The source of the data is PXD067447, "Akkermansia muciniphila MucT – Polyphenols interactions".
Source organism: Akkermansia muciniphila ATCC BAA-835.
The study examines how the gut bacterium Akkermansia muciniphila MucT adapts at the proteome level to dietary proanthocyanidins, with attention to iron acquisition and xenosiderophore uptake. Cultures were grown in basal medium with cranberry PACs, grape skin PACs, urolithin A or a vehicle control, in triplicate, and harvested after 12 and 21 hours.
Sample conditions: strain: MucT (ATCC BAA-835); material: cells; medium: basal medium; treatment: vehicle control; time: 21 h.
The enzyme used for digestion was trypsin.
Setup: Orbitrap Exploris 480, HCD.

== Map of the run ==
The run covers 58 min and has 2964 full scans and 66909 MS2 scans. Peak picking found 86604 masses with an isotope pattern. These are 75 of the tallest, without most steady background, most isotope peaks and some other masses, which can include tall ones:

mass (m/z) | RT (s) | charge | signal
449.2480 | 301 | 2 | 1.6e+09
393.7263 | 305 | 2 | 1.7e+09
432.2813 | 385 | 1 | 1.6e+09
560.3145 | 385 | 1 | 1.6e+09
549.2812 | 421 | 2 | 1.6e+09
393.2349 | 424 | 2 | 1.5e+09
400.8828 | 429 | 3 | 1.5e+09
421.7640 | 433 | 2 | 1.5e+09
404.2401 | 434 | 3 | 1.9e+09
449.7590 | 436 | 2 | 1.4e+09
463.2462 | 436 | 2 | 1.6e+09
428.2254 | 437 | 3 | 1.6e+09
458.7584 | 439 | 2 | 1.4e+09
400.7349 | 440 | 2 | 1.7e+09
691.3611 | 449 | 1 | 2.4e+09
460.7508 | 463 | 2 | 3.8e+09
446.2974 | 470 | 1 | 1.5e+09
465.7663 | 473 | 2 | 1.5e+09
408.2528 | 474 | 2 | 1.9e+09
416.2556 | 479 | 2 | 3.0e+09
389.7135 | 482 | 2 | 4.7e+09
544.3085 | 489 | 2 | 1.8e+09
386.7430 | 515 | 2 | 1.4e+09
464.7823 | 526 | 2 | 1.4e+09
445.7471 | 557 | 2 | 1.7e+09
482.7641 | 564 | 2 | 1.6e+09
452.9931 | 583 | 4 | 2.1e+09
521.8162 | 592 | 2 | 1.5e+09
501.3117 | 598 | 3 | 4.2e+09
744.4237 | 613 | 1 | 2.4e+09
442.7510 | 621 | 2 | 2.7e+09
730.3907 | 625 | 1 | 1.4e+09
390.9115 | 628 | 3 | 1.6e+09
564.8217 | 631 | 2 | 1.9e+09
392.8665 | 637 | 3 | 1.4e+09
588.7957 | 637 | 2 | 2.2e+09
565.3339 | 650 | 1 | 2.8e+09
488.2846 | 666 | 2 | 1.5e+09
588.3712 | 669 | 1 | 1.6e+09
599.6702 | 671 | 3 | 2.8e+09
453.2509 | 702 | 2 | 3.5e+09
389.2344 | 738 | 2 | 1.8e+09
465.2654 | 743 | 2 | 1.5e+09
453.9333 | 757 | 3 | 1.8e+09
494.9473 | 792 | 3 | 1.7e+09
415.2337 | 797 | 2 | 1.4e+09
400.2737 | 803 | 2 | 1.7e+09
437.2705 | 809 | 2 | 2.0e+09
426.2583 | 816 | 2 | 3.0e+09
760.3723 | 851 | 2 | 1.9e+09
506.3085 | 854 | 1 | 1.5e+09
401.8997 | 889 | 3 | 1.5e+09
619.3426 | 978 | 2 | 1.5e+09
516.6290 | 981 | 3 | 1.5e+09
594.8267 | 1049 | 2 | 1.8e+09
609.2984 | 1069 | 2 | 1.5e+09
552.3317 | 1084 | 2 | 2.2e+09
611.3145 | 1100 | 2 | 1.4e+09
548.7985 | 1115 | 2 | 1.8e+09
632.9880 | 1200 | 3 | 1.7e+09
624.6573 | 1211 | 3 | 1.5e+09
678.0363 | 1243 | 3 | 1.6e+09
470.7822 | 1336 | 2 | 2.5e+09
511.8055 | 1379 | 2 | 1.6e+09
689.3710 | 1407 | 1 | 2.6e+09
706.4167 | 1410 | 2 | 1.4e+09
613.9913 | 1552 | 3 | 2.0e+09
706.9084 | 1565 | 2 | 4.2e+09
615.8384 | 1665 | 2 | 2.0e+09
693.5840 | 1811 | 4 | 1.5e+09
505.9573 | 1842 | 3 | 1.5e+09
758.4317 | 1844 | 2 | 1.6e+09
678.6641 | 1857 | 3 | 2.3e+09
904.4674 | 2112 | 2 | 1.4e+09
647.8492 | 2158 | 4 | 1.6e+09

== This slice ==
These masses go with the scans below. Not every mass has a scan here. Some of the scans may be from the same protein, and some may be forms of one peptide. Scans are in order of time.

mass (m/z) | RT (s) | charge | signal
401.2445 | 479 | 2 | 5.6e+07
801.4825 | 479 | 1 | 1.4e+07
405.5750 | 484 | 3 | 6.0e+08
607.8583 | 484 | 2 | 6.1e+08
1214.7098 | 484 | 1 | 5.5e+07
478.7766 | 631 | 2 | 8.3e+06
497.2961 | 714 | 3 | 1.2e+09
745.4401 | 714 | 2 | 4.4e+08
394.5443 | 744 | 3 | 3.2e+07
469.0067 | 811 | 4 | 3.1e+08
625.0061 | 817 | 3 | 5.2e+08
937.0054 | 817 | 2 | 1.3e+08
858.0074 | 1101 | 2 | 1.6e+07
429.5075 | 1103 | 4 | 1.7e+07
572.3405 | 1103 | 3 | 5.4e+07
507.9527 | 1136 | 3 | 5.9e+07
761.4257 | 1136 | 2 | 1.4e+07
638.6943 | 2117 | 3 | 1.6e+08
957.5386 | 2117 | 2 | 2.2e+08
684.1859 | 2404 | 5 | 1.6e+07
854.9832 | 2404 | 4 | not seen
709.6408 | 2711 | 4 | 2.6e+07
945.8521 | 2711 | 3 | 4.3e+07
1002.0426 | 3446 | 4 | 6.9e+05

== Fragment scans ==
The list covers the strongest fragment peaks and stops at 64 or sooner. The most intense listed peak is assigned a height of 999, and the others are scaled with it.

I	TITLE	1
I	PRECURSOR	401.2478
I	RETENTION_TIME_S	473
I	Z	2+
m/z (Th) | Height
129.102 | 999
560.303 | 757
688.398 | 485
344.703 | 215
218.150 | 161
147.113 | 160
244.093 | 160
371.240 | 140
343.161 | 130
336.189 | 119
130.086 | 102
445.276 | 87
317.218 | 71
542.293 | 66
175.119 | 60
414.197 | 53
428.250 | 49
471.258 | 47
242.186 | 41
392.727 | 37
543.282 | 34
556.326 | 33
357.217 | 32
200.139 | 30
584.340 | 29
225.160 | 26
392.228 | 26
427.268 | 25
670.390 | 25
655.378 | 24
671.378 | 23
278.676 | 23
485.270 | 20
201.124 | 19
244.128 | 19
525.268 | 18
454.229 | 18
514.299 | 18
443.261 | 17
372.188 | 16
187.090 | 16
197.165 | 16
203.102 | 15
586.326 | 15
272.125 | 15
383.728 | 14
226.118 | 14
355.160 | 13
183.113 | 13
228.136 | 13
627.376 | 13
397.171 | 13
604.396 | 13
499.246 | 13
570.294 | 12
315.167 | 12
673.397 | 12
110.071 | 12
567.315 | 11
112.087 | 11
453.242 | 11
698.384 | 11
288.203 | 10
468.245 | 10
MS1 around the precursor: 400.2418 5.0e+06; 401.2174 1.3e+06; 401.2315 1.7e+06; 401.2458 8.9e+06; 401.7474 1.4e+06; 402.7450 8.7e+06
Proposed peptides:
1) LKDQVAK [99%]
Peak identities: 147.113 (y1) | 218.150 (y2) | 317.218 (y3) | 445.276 (y4) | 560.303 (y5) | 688.398 (y6) | 344.703 (y6 2+) | 242.186 (b2) | 357.217 (b3) | 485.270 (b4) | 584.340 (b5) | 655.378 (b6) | 129.102 (y1-H2O) | 130.086 (y1-NH3) | 200.139 (y2-H2O) | 201.124 (y2-NH3) | 427.268 (y4-H2O) | 428.250 (y4-NH3) | 542.293 (y5-H2O) | 543.282 (y5-NH3) | 670.390 (y6-H2O) | 671.378 (y6-NH3) | 336.189 (y6-NH3 2+) | 225.160 (b2-NH3) | 468.245 (b4-NH3) | 567.315 (b5-NH3) | 392.727 (prec-NH3 2+) | 228.136 (int(QV)) | 244.093 (int(DQ)) | 244.128 (int(KD)) | 343.161 (int(DQV)) | 372.188 (int(KDQ)) | 414.197 (int(DQVA)) | 471.258 (int(KDQV))

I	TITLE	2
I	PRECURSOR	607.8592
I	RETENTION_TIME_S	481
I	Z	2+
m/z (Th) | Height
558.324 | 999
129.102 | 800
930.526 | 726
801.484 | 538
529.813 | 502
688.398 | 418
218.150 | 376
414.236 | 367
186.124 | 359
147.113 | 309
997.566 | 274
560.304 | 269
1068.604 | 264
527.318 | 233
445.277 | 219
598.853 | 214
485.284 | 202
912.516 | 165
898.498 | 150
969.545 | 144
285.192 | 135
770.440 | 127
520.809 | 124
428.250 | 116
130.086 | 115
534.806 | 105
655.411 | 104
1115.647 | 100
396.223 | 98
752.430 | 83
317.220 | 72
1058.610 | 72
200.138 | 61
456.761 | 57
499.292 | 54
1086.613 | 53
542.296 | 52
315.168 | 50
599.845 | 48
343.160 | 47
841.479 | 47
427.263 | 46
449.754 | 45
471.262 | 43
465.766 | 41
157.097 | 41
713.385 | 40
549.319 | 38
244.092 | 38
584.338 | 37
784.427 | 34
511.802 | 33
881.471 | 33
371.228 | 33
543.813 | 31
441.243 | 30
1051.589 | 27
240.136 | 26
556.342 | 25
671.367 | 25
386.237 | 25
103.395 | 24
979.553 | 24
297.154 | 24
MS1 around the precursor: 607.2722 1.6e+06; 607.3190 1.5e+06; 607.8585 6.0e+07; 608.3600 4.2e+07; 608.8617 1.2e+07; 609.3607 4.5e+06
Relative to scan 1, the neutral mass is about 413.22 Da heavier. The peaks in common include scan 1's y1, y2, y3, y4, y5 and y6. Moved by the same mass: that scan's b2 to 655.411 (b6 here), b3 to 770.440 (b7 here), b4 to 898.498 (b8 here), b5 to 997.566 (b9 here), b6 to 1068.604 (b10 here).
Proposed peptides:
1) VGKELKDQVAK [99%]
Peak identities: 147.113 (y1) | 218.150 (y2) | 317.220 (y3) | 445.277 (y4) | 560.304 (y5) | 688.398 (y6) | 801.484 (y7) | 930.526 (y8) | 465.766 (y8 2+) | 529.813 (y9 2+) | 1115.647 (y10) | 558.324 (y10 2+) | 157.097 (b2) | 285.192 (b3) | 414.236 (b4) | 527.318 (b5) | 655.411 (b6) | 770.440 (b7) | 898.498 (b8) | 449.754 (b8 2+) | 997.566 (b9) | 499.292 (b9 2+) | 1068.604 (b10) | 534.806 (b10 2+) | 130.086 (y1-NH3) | 200.138 (y2-H2O) | 427.263 (y4-H2O) | 428.250 (y4-NH3) | 542.296 (y5-H2O) | 671.367 (y6-NH3) | 912.516 (y8-H2O) | 456.761 (y8-H2O 2+) | 520.809 (y9-H2O 2+) | 549.319 (y10-H2O 2+) | 396.223 (b4-H2O) | 752.430 (b7-H2O) | 881.471 (b8-NH3) | 441.243 (b8-NH3 2+) | 979.553 (b9-H2O) | 129.102 (a2) | 386.237 (a4) | 598.853 (prec-H2O 2+) | 186.124 (int(GK)) | 244.092 (int(DQ)) | 297.154 (int(GKE-H2O)) | 315.168 (int(GKE)) | 343.160 (int(DQV)) | 371.228 (int(KEL))

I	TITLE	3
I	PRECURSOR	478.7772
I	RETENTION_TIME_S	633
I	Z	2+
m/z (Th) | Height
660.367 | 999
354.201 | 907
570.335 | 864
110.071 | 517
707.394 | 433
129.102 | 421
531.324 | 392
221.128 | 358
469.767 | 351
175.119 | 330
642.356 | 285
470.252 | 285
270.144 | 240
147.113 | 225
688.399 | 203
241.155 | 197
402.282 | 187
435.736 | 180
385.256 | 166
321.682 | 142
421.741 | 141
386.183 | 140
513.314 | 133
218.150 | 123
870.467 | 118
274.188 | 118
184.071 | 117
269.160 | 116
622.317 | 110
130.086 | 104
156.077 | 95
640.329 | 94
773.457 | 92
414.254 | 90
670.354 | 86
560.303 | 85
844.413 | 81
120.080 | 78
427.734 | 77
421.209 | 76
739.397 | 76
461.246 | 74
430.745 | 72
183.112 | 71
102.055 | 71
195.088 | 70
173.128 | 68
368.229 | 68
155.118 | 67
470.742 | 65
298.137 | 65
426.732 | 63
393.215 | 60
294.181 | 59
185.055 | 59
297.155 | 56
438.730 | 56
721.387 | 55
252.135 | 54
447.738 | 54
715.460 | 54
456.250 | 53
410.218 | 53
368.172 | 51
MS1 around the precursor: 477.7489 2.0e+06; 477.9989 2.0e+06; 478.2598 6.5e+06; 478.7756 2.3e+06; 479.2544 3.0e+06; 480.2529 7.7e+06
Proposed peptides: no reliable match

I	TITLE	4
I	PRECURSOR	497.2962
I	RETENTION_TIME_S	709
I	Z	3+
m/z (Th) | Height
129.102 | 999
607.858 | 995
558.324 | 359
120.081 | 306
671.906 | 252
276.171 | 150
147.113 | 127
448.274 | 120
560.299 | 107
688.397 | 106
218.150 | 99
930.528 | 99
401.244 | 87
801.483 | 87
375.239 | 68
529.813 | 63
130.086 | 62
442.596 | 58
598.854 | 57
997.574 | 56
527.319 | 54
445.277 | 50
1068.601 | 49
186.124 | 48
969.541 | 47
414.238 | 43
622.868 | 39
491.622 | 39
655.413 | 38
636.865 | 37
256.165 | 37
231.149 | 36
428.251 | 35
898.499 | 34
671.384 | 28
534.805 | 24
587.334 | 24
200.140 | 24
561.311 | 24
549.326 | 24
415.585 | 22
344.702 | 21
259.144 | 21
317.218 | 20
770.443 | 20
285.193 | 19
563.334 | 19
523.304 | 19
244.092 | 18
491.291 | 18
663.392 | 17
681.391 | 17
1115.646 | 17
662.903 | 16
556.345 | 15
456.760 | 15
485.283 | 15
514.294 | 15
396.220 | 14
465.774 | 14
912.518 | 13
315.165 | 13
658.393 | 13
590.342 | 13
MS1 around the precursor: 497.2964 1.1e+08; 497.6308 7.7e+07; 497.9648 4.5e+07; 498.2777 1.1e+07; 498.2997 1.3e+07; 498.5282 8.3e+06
Relative to scan 2, this peptide measures about 275.16 Da heavier. Shared peaks include scan 2's y4, y5, y6, y7, y8, y9 2+, y10 and y10 2+. Moved by the same mass, divided by the ion's charge: that scan's b8 2+ to 587.334 (b10 2+ here), b9 2+ to 636.865 (b11 2+ here).
Proposed peptides:
1) FKVGKELKDQVAK [99%]
Peak identities: 147.113 (y1) | 218.150 (y2) | 317.218 (y3) | 445.277 (y4) | 560.299 (y5) | 688.397 (y6) | 344.702 (y6 2+) | 801.483 (y7) | 401.244 (y7 2+) | 930.528 (y8) | 529.813 (y9 2+) | 1115.646 (y10) | 558.324 (y10 2+) | 607.858 (y11 2+) | 671.906 (y12 2+) | 448.274 (y12 3+) | 276.171 (b2) | 375.239 (b3) | 523.304 (b9 2+) | 587.334 (b10 2+) | 636.865 (b11 2+) | 129.102 (y1-H2O) | 130.086 (y1-NH3) | 200.140 (y2-H2O) | 428.251 (y4-NH3) | 912.518 (y8-H2O) | 456.760 (y8-H2O 2+) | 598.854 (y11-H2O 2+) | 662.903 (y12-H2O 2+) | 259.144 (b2-NH3) | 671.384 (b6-H2O) | 491.291 (prec-H2O 3+) | 491.622 (prec-NH3 3+) | 186.124 (int(GK)) | 244.092 (int(DQ)) | 285.193 (int(KVG)) | 315.165 (int(GKE)) | 120.081 (F immonium)

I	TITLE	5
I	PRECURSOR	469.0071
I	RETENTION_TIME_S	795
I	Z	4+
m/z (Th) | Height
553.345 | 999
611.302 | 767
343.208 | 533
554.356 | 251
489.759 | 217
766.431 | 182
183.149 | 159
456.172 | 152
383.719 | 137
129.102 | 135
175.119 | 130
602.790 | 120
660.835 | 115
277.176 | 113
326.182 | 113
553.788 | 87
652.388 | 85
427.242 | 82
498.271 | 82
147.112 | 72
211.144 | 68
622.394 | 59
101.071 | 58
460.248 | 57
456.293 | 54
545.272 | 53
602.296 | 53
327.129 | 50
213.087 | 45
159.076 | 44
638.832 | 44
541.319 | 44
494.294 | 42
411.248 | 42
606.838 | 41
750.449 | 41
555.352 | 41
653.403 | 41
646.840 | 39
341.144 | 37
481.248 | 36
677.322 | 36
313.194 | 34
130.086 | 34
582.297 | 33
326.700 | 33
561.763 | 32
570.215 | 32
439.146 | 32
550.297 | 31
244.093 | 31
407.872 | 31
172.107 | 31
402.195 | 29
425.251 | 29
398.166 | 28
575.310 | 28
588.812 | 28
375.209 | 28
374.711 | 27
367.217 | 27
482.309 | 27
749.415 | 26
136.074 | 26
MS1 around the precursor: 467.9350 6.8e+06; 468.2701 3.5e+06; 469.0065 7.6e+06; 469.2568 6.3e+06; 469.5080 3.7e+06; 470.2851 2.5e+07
Proposed peptides:
1) VGRNPKNPDQDVPIPAR [99%]
Peak identities: 175.119 (y1) | 343.208 (y3) | 172.107 (y3 2+) | 456.293 (y4) | 553.345 (y5) | 277.176 (y5 2+) | 427.242 (b4) | 652.388 (b6) | 326.700 (b6 2+) | 766.431 (b7) | 383.719 (b7 2+) | 489.759 (b9 2+) | 553.788 (b10 2+) | 611.302 (b11 2+) | 407.872 (b11 3+) | 660.835 (b12 2+) | 326.182 (y3-NH3) | 374.711 (b7-H2O 2+) | 375.209 (b7-NH3 2+) | 481.248 (b9-NH3 2+) | 545.272 (b10-NH3 2+) | 602.296 (b11-H2O 2+) | 602.790 (b11-NH3 2+) | 129.102 (a2) | 183.149 (int(PI-CO)) | 211.144 (int(PI)) | 213.087 (int(PD)) | 244.093 (int(DQ)) | 327.129 (int(NPD)) | 341.144 (int(PDQ)) | 456.172 (int(PDQD)) | 101.071 (Q immonium)

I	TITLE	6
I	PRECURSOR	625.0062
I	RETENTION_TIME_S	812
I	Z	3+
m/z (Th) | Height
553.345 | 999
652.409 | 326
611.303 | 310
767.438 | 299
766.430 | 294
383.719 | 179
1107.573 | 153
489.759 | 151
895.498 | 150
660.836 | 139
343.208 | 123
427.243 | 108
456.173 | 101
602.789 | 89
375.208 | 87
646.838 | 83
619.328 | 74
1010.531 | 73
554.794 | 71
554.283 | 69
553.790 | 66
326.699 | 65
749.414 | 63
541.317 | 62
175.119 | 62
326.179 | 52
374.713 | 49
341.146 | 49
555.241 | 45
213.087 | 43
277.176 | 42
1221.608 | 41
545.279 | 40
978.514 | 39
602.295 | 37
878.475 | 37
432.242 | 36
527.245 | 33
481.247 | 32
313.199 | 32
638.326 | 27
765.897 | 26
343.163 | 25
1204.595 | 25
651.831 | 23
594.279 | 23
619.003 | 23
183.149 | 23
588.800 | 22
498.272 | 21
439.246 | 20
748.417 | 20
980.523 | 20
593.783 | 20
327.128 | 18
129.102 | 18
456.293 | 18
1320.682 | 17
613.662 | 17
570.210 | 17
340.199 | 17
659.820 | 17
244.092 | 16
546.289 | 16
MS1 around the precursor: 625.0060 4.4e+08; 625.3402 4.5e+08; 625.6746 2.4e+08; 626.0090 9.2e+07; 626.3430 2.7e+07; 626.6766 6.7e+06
Same neutral mass as scan 5, in a different charge state and at about the same time. Shared peaks include that scan's b10 2+, b11 2+, b12 2+, y1, y3, y4, y5 and y5 2+.
Proposed peptides:
1) VGRNPKNPDQDVPIPAR [99%]
Peak identities: 175.119 (y1) | 343.208 (y3) | 456.293 (y4) | 553.345 (y5) | 277.176 (y5 2+) | 652.409 (y6) | 767.438 (y7) | 895.498 (y8) | 1010.531 (y9) | 1107.573 (y10) | 554.283 (y10 2+) | 313.199 (b3) | 427.243 (b4) | 326.699 (b6 2+) | 766.430 (b7) | 383.719 (b7 2+) | 432.242 (b8 2+) | 978.514 (b9) | 489.759 (b9 2+) | 553.790 (b10 2+) | 1221.608 (b11) | 611.303 (b11 2+) | 1320.682 (b12) | 660.836 (b12 2+) | 765.897 (b14 2+) | 326.179 (y3-NH3) | 878.475 (y8-NH3) | 439.246 (y8-H2O 2+) | 1204.595 (y11-NH3) | 748.417 (b7-H2O) | 749.414 (b7-NH3) | 374.713 (b7-H2O 2+) | 375.208 (b7-NH3 2+) | 481.247 (b9-NH3 2+) | 545.279 (b10-NH3 2+) | 602.295 (b11-H2O 2+) | 602.789 (b11-NH3 2+) | 651.831 (b12-H2O 2+) | 129.102 (a2) | 619.003 (prec-H2O 3+) | 619.328 (prec-NH3 3+) | 213.087 (int(PD)) | 244.092 (int(DQ)) | 327.128 (int(NPD)) | 340.199 (int(NPK)) | 341.146 (int(PDQ)) | 343.163 (int(QDV)) | 456.173 (int(PDQD)) | 555.241 (int(PDQDV))

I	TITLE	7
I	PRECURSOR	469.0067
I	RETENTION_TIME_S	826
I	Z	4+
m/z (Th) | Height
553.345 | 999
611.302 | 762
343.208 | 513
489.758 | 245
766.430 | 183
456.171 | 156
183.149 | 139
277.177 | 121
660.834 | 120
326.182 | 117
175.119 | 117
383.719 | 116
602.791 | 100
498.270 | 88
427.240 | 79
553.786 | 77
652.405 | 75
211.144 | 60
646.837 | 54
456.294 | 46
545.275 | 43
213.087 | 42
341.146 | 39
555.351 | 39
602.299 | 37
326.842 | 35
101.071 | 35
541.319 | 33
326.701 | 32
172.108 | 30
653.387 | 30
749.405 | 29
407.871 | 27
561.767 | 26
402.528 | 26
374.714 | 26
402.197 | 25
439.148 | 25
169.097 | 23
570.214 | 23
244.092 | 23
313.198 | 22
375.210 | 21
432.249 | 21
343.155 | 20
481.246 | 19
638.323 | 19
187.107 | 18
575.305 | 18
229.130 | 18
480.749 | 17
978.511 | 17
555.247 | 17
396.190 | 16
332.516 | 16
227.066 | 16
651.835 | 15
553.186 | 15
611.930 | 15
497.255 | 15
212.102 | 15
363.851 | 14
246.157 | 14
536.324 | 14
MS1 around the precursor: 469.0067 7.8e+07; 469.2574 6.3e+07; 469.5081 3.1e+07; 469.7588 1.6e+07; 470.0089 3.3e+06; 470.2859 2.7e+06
Same neutral mass as scan 6, in a different charge state and at about the same time. The peaks in common include scan 6's b11 2+, b12 2+, y1, y3, y4, y5, y5 2+ and y6.
Proposed peptides:
1) VGRNPKNPDQDVPIPAR [99%]
Peak identities: 175.119 (y1) | 246.157 (y2) | 343.208 (y3) | 172.108 (y3 2+) | 456.294 (y4) | 553.345 (y5) | 277.177 (y5 2+) | 652.405 (y6) | 313.198 (b3) | 427.240 (b4) | 326.701 (b6 2+) | 766.430 (b7) | 383.719 (b7 2+) | 432.249 (b8 2+) | 978.511 (b9) | 489.758 (b9 2+) | 326.842 (b9 3+) | 553.786 (b10 2+) | 611.302 (b11 2+) | 407.871 (b11 3+) | 660.834 (b12 2+) | 229.130 (y2-NH3) | 326.182 (y3-NH3) | 536.324 (y5-NH3) | 497.255 (y9-NH3 2+) | 749.405 (b7-NH3) | 374.714 (b7-H2O 2+) | 375.210 (b7-NH3 2+) | 480.749 (b9-H2O 2+) | 481.246 (b9-NH3 2+) | 545.275 (b10-NH3 2+) | 602.299 (b11-H2O 2+) | 602.791 (b11-NH3 2+) | 651.835 (b12-H2O 2+) | 169.097 (int(PA)) | 183.149 (int(PI-CO)) | 211.144 (int(PI)) | 212.102 (int(NP)) | 213.087 (int(PD)) | 244.092 (int(DQ)) | 341.146 (int(PDQ)) | 456.171 (int(PDQD)) | 101.071 (Q immonium)

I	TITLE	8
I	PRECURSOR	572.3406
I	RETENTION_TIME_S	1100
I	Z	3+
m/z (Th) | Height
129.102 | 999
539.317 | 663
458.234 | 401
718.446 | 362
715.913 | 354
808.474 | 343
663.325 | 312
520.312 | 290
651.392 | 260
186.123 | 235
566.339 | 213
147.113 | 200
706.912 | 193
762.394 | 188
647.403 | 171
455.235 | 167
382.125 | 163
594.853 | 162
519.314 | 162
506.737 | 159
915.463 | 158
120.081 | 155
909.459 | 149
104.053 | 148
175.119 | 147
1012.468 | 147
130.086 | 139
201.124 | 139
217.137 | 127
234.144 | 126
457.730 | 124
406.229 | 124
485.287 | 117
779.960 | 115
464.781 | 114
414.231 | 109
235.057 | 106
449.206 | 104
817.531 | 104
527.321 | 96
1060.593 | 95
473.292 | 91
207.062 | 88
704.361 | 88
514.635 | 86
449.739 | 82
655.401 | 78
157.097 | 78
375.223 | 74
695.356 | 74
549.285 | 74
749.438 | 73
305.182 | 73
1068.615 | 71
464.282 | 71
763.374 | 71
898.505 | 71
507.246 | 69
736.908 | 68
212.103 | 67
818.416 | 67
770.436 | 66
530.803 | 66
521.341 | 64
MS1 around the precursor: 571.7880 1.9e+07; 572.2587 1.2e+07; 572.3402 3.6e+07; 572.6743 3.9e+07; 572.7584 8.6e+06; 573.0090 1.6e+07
Relative to scan 2, this peptide measures about 500.30 Da heavier. Shared peaks include that scan's b2, b4, b5, b7, b8, b10 and y1. Moved by the same mass, divided by the ion's charge: scan 2's y2 to 718.446 (y7 here), y5 to 1060.593 (y10 here), y8 2+ to 715.913 (y13 2+ here), y9 2+ to 779.960 (y14 2+ here), y10 2+ to 808.474 (y15 2+ here).
Proposed peptides:
1) VGKELKDQVAKLTASK [99%]
Peak identities: 147.113 (y1) | 234.144 (y2) | 305.182 (y3) | 406.229 (y4) | 519.314 (y5) | 647.403 (y6) | 718.446 (y7) | 473.292 (y9 2+) | 1060.593 (y10) | 530.803 (y10 2+) | 594.853 (y11 2+) | 651.392 (y12 2+) | 715.913 (y13 2+) | 779.960 (y14 2+) | 520.312 (y14 3+) | 808.474 (y15 2+) | 539.317 (y15 3+) | 157.097 (b2) | 414.231 (b4) | 527.321 (b5) | 770.436 (b7) | 898.505 (b8) | 1068.615 (b10) | 130.086 (y1-NH3) | 464.282 (y9-H2O 2+) | 464.781 (y9-NH3 2+) | 706.912 (y13-H2O 2+) | 129.102 (a2) | 566.339 (prec-H2O 3+) | 186.123 (int(GK))
Likely co-fragmented peptide: MCFVNKMDR, 2+, precursor 572.26. Ions: 175.119 (y1) | 235.057 (b2) | 382.125 (b3) | 549.285 (y4) | 663.325 (y5) | 762.394 (y6) | 909.459 (y7) | 1012.468 (y8)

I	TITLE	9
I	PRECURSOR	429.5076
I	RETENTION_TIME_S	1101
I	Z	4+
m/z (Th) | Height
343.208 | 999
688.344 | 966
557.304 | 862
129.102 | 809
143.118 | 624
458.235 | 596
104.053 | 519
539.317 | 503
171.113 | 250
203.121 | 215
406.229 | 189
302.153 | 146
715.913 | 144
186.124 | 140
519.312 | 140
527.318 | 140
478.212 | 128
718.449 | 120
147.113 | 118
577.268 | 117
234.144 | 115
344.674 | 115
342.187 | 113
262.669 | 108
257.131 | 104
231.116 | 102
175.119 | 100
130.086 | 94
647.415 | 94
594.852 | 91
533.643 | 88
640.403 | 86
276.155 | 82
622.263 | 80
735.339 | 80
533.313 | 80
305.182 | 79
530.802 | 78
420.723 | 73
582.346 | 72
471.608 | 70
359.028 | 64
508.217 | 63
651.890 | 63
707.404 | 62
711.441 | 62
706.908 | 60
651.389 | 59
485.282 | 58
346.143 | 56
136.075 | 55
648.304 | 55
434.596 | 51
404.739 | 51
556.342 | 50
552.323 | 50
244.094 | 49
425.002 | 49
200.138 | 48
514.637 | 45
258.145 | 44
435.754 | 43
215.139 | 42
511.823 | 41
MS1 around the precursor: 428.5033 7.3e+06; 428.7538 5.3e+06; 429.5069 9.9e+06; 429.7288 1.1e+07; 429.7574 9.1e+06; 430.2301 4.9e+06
Same neutral mass as scan 8, in a different charge state and at about the same time. Shared peaks include that scan's y4, y5, y7, y10 2+, y11 2+, y12 2+, y13 2+ and y15 3+.
Proposed peptides:
1) VGKELKDQVAKLTASK [99%]
Peak identities: 147.113 (y1) | 234.144 (y2) | 305.182 (y3) | 406.229 (y4) | 519.312 (y5) | 718.449 (y7) | 530.802 (y10 2+) | 594.852 (y11 2+) | 651.389 (y12 2+) | 434.596 (y12 3+) | 715.913 (y13 2+) | 539.317 (y15 3+) | 404.739 (y15 4+) | 527.318 (b5) | 130.086 (y1-NH3) | 706.908 (y13-H2O 2+) | 707.404 (y13-NH3 2+) | 129.102 (a2) | 425.002 (prec-H2O 4+) | 651.890 (y12 2+ 13C)
Likely co-fragmented peptide: GLMVDPAR, 2+, precursor 429.73. Ions: 171.113 (b2) | 175.119 (y1) | 302.153 (b3) | 343.208 (y3) | 458.235 (y4) | 557.304 (y5) | 688.344 (y6)

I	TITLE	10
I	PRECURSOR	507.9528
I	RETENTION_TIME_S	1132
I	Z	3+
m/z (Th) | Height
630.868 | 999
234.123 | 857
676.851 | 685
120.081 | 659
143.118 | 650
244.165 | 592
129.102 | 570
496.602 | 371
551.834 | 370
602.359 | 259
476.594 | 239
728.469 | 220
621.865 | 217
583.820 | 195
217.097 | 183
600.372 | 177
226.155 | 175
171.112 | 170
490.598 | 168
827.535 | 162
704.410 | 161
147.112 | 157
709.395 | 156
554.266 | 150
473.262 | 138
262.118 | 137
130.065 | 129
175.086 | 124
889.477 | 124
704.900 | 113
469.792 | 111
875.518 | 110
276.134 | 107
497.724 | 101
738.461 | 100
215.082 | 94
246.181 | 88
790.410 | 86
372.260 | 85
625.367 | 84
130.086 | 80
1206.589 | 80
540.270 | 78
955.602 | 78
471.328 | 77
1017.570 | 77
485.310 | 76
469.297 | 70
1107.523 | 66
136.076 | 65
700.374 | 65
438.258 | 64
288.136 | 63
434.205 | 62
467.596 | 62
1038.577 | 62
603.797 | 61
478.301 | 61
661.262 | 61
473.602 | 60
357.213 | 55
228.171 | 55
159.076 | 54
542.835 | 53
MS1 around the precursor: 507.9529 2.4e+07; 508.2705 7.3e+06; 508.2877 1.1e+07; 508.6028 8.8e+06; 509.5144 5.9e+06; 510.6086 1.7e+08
Proposed peptides:
1) NFGTFQVKEVKPK [99%]
Peak identities: 147.112 (y1) | 244.165 (y2) | 372.260 (y3) | 471.328 (y4) | 600.372 (y5) | 728.469 (y6) | 827.535 (y7) | 955.602 (y8) | 478.301 (y8 2+) | 551.834 (y9 2+) | 602.359 (y10 2+) | 630.868 (y11 2+) | 262.118 (b2) | 129.102 (y1-H2O) | 130.086 (y1-NH3) | 226.155 (y2-H2O) | 469.297 (y8-H2O 2+) | 469.792 (y8-NH3 2+) | 542.835 (y9-H2O 2+) | 621.865 (y11-H2O 2+) | 234.123 (a2) | 159.076 (int(GT)) | 228.171 (int(VK)) | 276.134 (int(FQ)) | 357.213 (int(VKE)) | 434.205 (int(GTFQ)) | 485.310 (int(KEVK)) | 120.081 (F immonium)

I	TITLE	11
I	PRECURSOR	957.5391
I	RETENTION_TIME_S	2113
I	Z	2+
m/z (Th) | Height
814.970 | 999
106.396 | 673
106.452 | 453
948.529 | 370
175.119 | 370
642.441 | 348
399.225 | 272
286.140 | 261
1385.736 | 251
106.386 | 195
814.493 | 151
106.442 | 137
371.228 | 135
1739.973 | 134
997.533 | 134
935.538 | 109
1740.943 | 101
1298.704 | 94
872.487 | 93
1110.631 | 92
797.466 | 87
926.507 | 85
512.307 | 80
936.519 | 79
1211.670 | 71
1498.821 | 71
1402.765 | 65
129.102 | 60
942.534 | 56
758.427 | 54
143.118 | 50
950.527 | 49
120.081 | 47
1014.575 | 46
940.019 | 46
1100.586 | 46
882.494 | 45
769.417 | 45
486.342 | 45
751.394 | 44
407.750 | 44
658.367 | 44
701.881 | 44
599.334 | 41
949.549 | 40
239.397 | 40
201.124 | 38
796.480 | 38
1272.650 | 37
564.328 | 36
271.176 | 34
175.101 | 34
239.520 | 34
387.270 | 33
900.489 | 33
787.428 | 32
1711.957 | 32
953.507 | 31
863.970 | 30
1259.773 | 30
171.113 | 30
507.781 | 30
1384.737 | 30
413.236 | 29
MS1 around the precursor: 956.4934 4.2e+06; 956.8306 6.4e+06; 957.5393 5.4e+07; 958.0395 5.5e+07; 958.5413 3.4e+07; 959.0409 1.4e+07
Proposed peptides:
1) AVDIISSTLAEGDRVVIR [99%]
Peak identities: 175.119 (y1) | 387.270 (y3) | 486.342 (y4) | 642.441 (y5) | 814.493 (y7) | 1014.575 (y9) | 507.781 (y9 2+) | 564.328 (y10 2+) | 658.367 (y12 2+) | 1402.765 (y13) | 701.881 (y13 2+) | 758.427 (y14 2+) | 814.970 (y15 2+) | 872.487 (y16 2+) | 171.113 (b2) | 286.140 (b3) | 399.225 (b4) | 512.307 (b5) | 599.334 (b6) | 787.428 (b8) | 900.489 (b9) | 1100.586 (b11) | 1272.650 (b13) | 1739.973 (b17) | 271.176 (y2-NH3) | 796.480 (y7-H2O) | 797.466 (y7-NH3) | 926.507 (y8-NH3) | 997.533 (y9-NH3) | 1110.631 (y10-NH3) | 1211.670 (y11-NH3) | 1298.704 (y12-NH3) | 1384.737 (y13-H2O) | 1385.736 (y13-NH3) | 1498.821 (y14-NH3) | 863.970 (y16-NH3 2+) | 769.417 (b8-H2O) | 882.494 (b9-H2O) | 143.118 (a2) | 371.228 (a4) | 1711.957 (a17) | 948.529 (prec-H2O 2+) | 201.124 (int(IS))

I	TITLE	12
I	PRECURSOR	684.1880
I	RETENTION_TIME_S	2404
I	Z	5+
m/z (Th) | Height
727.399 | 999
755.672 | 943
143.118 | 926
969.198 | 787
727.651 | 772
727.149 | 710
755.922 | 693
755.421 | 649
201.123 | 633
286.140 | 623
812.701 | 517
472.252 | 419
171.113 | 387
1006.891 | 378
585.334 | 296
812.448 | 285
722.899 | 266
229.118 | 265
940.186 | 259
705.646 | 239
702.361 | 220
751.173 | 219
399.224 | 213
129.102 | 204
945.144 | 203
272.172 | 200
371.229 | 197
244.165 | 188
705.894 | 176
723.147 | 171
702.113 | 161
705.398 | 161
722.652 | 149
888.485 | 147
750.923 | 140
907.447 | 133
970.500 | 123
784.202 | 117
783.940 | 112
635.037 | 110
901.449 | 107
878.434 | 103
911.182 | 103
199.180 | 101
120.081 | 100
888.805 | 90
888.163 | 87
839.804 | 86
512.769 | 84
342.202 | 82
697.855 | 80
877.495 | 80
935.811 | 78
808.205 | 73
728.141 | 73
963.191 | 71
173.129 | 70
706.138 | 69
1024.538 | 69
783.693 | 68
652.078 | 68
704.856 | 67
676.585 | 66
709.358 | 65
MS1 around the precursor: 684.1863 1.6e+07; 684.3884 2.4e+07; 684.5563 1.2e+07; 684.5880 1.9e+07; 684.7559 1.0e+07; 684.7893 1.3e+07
Against scan 11, this peptide measures about 1502.84 Da heavier. Recurring here: scan 11's b2, b3 and b4.
Proposed peptides:
1) AVDIISSTLAEGDRVVIRNFGTFQVKEVKPK [90%]
Peak identities: 244.165 (y2) | 839.804 (y22 3+) | 877.495 (y23 3+) | 911.182 (y24 3+) | 940.186 (y25 3+) | 969.198 (y26 3+) | 1006.891 (y27 3+) | 171.113 (b2) | 286.140 (b3) | 399.224 (b4) | 129.102 (y1-H2O) | 143.118 (a2) | 371.229 (a4) | 342.202 (int(DII)) | 120.081 (F immonium)

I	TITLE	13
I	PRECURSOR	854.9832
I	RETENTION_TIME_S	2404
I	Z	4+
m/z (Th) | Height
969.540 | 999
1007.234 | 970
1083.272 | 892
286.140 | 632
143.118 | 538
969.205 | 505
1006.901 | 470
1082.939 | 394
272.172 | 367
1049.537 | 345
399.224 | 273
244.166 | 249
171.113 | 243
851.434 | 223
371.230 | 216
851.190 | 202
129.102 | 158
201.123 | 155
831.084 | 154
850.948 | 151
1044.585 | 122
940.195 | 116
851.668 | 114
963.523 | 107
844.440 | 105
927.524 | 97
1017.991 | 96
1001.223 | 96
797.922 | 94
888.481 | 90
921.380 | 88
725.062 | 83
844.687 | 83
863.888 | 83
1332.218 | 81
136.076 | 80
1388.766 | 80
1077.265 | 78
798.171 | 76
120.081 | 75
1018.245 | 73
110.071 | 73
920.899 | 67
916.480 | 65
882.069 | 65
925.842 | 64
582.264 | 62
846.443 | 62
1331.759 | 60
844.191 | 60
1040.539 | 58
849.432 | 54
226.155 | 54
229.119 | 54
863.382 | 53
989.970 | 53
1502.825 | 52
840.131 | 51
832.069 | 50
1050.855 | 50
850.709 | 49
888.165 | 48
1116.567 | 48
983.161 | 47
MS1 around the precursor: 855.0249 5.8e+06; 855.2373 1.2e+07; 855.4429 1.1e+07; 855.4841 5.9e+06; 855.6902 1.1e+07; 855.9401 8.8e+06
Same neutral mass as scan 12, in a different charge state and at about the same time. The peaks in common include scan 12's b2, b3, b4, y2, y25 3+, y26 3+ and y27 3+.
Proposed peptides:
1) AVDIISSTLAEGDRVVIRNFGTFQVKEVKPK [60%]
2) other [40%]
Peak identities: 244.166 (y2) | 940.195 (y25 3+) | 969.205 (y26 3+) | 1006.901 (y27 3+) | 1044.585 (y28 3+) | 1082.939 (y29 3+) | 171.113 (b2) | 286.140 (b3) | 399.224 (b4) | 129.102 (y1-H2O) | 226.155 (y2-H2O) | 143.118 (a2) | 371.230 (a4) | 850.709 (prec-NH3 4+) | 120.081 (F immonium) | 969.540 (y26 3+ 13C) | 1007.234 (y27 3+ 13C) | 1083.272 (y29 3+ 13C)

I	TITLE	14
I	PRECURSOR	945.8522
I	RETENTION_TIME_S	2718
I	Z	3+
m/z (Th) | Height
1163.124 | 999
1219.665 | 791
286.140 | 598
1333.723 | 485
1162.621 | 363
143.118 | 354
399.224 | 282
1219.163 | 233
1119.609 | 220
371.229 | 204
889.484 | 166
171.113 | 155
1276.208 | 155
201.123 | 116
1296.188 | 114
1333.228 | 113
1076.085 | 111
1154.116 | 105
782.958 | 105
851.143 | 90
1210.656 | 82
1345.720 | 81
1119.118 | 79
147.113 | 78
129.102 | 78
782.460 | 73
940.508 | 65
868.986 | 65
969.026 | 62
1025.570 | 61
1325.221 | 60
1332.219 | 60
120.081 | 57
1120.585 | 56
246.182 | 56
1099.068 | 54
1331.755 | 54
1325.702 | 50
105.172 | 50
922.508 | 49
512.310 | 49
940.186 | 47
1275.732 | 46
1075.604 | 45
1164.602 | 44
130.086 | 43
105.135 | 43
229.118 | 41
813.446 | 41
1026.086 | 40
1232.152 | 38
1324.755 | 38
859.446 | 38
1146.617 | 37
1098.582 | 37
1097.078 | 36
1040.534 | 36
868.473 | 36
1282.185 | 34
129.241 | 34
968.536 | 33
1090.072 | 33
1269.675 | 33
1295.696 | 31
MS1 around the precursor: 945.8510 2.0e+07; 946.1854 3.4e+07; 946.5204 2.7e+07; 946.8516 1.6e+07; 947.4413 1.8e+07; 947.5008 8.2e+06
Relative to scan 12, the neutral mass is about 581.37 Da lighter. The peaks in common include that scan's b2, b3 and b4.
Proposed peptides:
1) AVDIISSTLAEGDRVVIRNFGTFQVK [90%]
Peak identities: 147.113 (y1) | 246.182 (y2) | 782.460 (y13 2+) | 1162.621 (y21 2+) | 1219.163 (y22 2+) | 1333.228 (y24 2+) | 171.113 (b2) | 286.140 (b3) | 399.224 (b4) | 512.310 (b5) | 1295.696 (b24 2+) | 129.102 (y1-H2O) | 130.086 (y1-NH3) | 1154.116 (y21-NH3 2+) | 1210.656 (y22-NH3 2+) | 1098.582 (b21-H2O 2+) | 143.118 (a2) | 371.229 (a4) | 120.081 (F immonium) | 782.958 (y13 2+ 13C)

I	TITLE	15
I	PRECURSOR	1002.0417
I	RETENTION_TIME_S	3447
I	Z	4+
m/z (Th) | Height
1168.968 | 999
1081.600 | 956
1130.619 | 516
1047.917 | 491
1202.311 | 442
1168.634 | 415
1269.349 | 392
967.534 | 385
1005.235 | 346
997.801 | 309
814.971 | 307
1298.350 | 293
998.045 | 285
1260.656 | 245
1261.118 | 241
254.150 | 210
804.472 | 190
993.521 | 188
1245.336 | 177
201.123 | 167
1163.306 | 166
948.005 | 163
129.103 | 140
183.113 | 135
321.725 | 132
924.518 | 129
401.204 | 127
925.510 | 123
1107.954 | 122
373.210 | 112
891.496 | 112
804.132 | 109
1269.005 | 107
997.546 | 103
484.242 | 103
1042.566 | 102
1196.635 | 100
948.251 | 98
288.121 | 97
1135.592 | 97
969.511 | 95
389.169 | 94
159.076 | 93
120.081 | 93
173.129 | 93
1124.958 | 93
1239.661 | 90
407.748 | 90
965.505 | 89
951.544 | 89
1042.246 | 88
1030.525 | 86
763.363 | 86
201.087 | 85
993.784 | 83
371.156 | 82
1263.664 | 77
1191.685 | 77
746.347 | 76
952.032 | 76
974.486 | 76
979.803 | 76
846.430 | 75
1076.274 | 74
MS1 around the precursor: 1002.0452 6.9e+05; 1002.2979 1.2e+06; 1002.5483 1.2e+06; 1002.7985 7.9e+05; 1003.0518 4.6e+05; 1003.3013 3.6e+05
Proposed peptides:
1) ISAETNFTQIEVFDIVQRAVDIISSTLAEGDRVVIR [90%]
Peak identities: 321.725 (y5 2+) | 407.748 (y7 2+) | 814.971 (y15 2+) | 804.132 (y22 3+) | 891.496 (y24 3+) | 924.518 (y25 3+) | 967.534 (y26 3+) | 1005.235 (y27 3+) | 1047.917 (y28 3+) | 1081.600 (y29 3+) | 1130.619 (y30 3+) | 1168.634 (y31 3+) | 1202.311 (y32 3+) | 1245.336 (y33 3+) | 1269.005 (y34 3+) | 201.123 (b2) | 401.204 (b4) | 763.363 (b7) | 183.113 (b2-H2O) | 254.150 (b3-H2O) | 484.242 (b5-H2O) | 173.129 (a2) | 373.210 (a4) | 159.076 (int(SA)) | 201.087 (int(AE)) | 288.121 (int(SAE)) | 389.169 (int(SAET)) | 120.081 (F immonium) | 804.472 (y22 3+ 13C) | 1168.968 (y31 3+ 13C) | 1269.349 (y34 3+ 13C)

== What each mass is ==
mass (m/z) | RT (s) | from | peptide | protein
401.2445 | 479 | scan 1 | LKDQVAK | Histone family protein DNA-binding protein (B2UMR7)
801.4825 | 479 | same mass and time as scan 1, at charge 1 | LKDQVAK | Histone family protein DNA-binding protein (B2UMR7)
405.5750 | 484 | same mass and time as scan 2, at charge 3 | VGKELKDQVAK | Histone family protein DNA-binding protein (B2UMR7)
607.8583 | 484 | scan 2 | VGKELKDQVAK | Histone family protein DNA-binding protein (B2UMR7)
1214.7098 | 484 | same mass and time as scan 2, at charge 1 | VGKELKDQVAK | Histone family protein DNA-binding protein (B2UMR7)
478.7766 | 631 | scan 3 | not assigned | -
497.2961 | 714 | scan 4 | FKVGKELKDQVAK | Histone family protein DNA-binding protein (B2UMR7)
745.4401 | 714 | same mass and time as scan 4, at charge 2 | FKVGKELKDQVAK | Histone family protein DNA-binding protein (B2UMR7)
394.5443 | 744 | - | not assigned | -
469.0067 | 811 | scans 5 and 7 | VGRNPKNPDQDVPIPAR | Histone family protein DNA-binding protein (B2UMR7)
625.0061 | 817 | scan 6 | VGRNPKNPDQDVPIPAR | Histone family protein DNA-binding protein (B2UMR7)
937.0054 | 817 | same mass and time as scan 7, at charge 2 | VGRNPKNPDQDVPIPAR | Histone family protein DNA-binding protein (B2UMR7)
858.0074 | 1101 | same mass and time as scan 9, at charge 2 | VGKELKDQVAKLTASK | Histone family protein DNA-binding protein (B2UMR7)
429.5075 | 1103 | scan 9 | VGKELKDQVAKLTASK | Histone family protein DNA-binding protein (B2UMR7)
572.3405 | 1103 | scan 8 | VGKELKDQVAKLTASK | Histone family protein DNA-binding protein (B2UMR7)
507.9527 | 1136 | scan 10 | NFGTFQVKEVKPK | Histone family protein DNA-binding protein (B2UMR7)
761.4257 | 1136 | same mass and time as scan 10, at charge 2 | NFGTFQVKEVKPK | Histone family protein DNA-binding protein (B2UMR7)
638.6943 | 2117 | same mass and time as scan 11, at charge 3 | AVDIISSTLAEGDRVVIR | Histone family protein DNA-binding protein (B2UMR7)
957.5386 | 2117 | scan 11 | AVDIISSTLAEGDRVVIR | Histone family protein DNA-binding protein (B2UMR7)
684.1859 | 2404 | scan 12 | AVDIISSTLAEGDRVVIRNFGTFQVKEVKPK | Histone family protein DNA-binding protein (B2UMR7)
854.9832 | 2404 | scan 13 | AVDIISSTLAEGDRVVIRNFGTFQVKEVKPK (uncertain) | Histone family protein DNA-binding protein (B2UMR7), if the peptide is right
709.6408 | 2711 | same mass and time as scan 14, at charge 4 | AVDIISSTLAEGDRVVIRNFGTFQVK | Histone family protein DNA-binding protein (B2UMR7)
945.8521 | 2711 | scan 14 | AVDIISSTLAEGDRVVIRNFGTFQVK | Histone family protein DNA-binding protein (B2UMR7)
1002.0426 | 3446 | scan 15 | ISAETNFTQIEVFDIVQRAVDIISSTLAEGDRVVIR | Histone family protein DNA-binding protein (B2UMR7)

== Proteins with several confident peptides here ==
- Scans 1, 2, 4, 5, 6, 7, 8, 9, 10, 11, 12, 14 and 15: 10 peptides of Histone family protein DNA-binding protein (Amuc_0281, B2UMR7). These scans cover residues 14-79 and 84-101 of its 101 residues. Scan 13 may belong here too.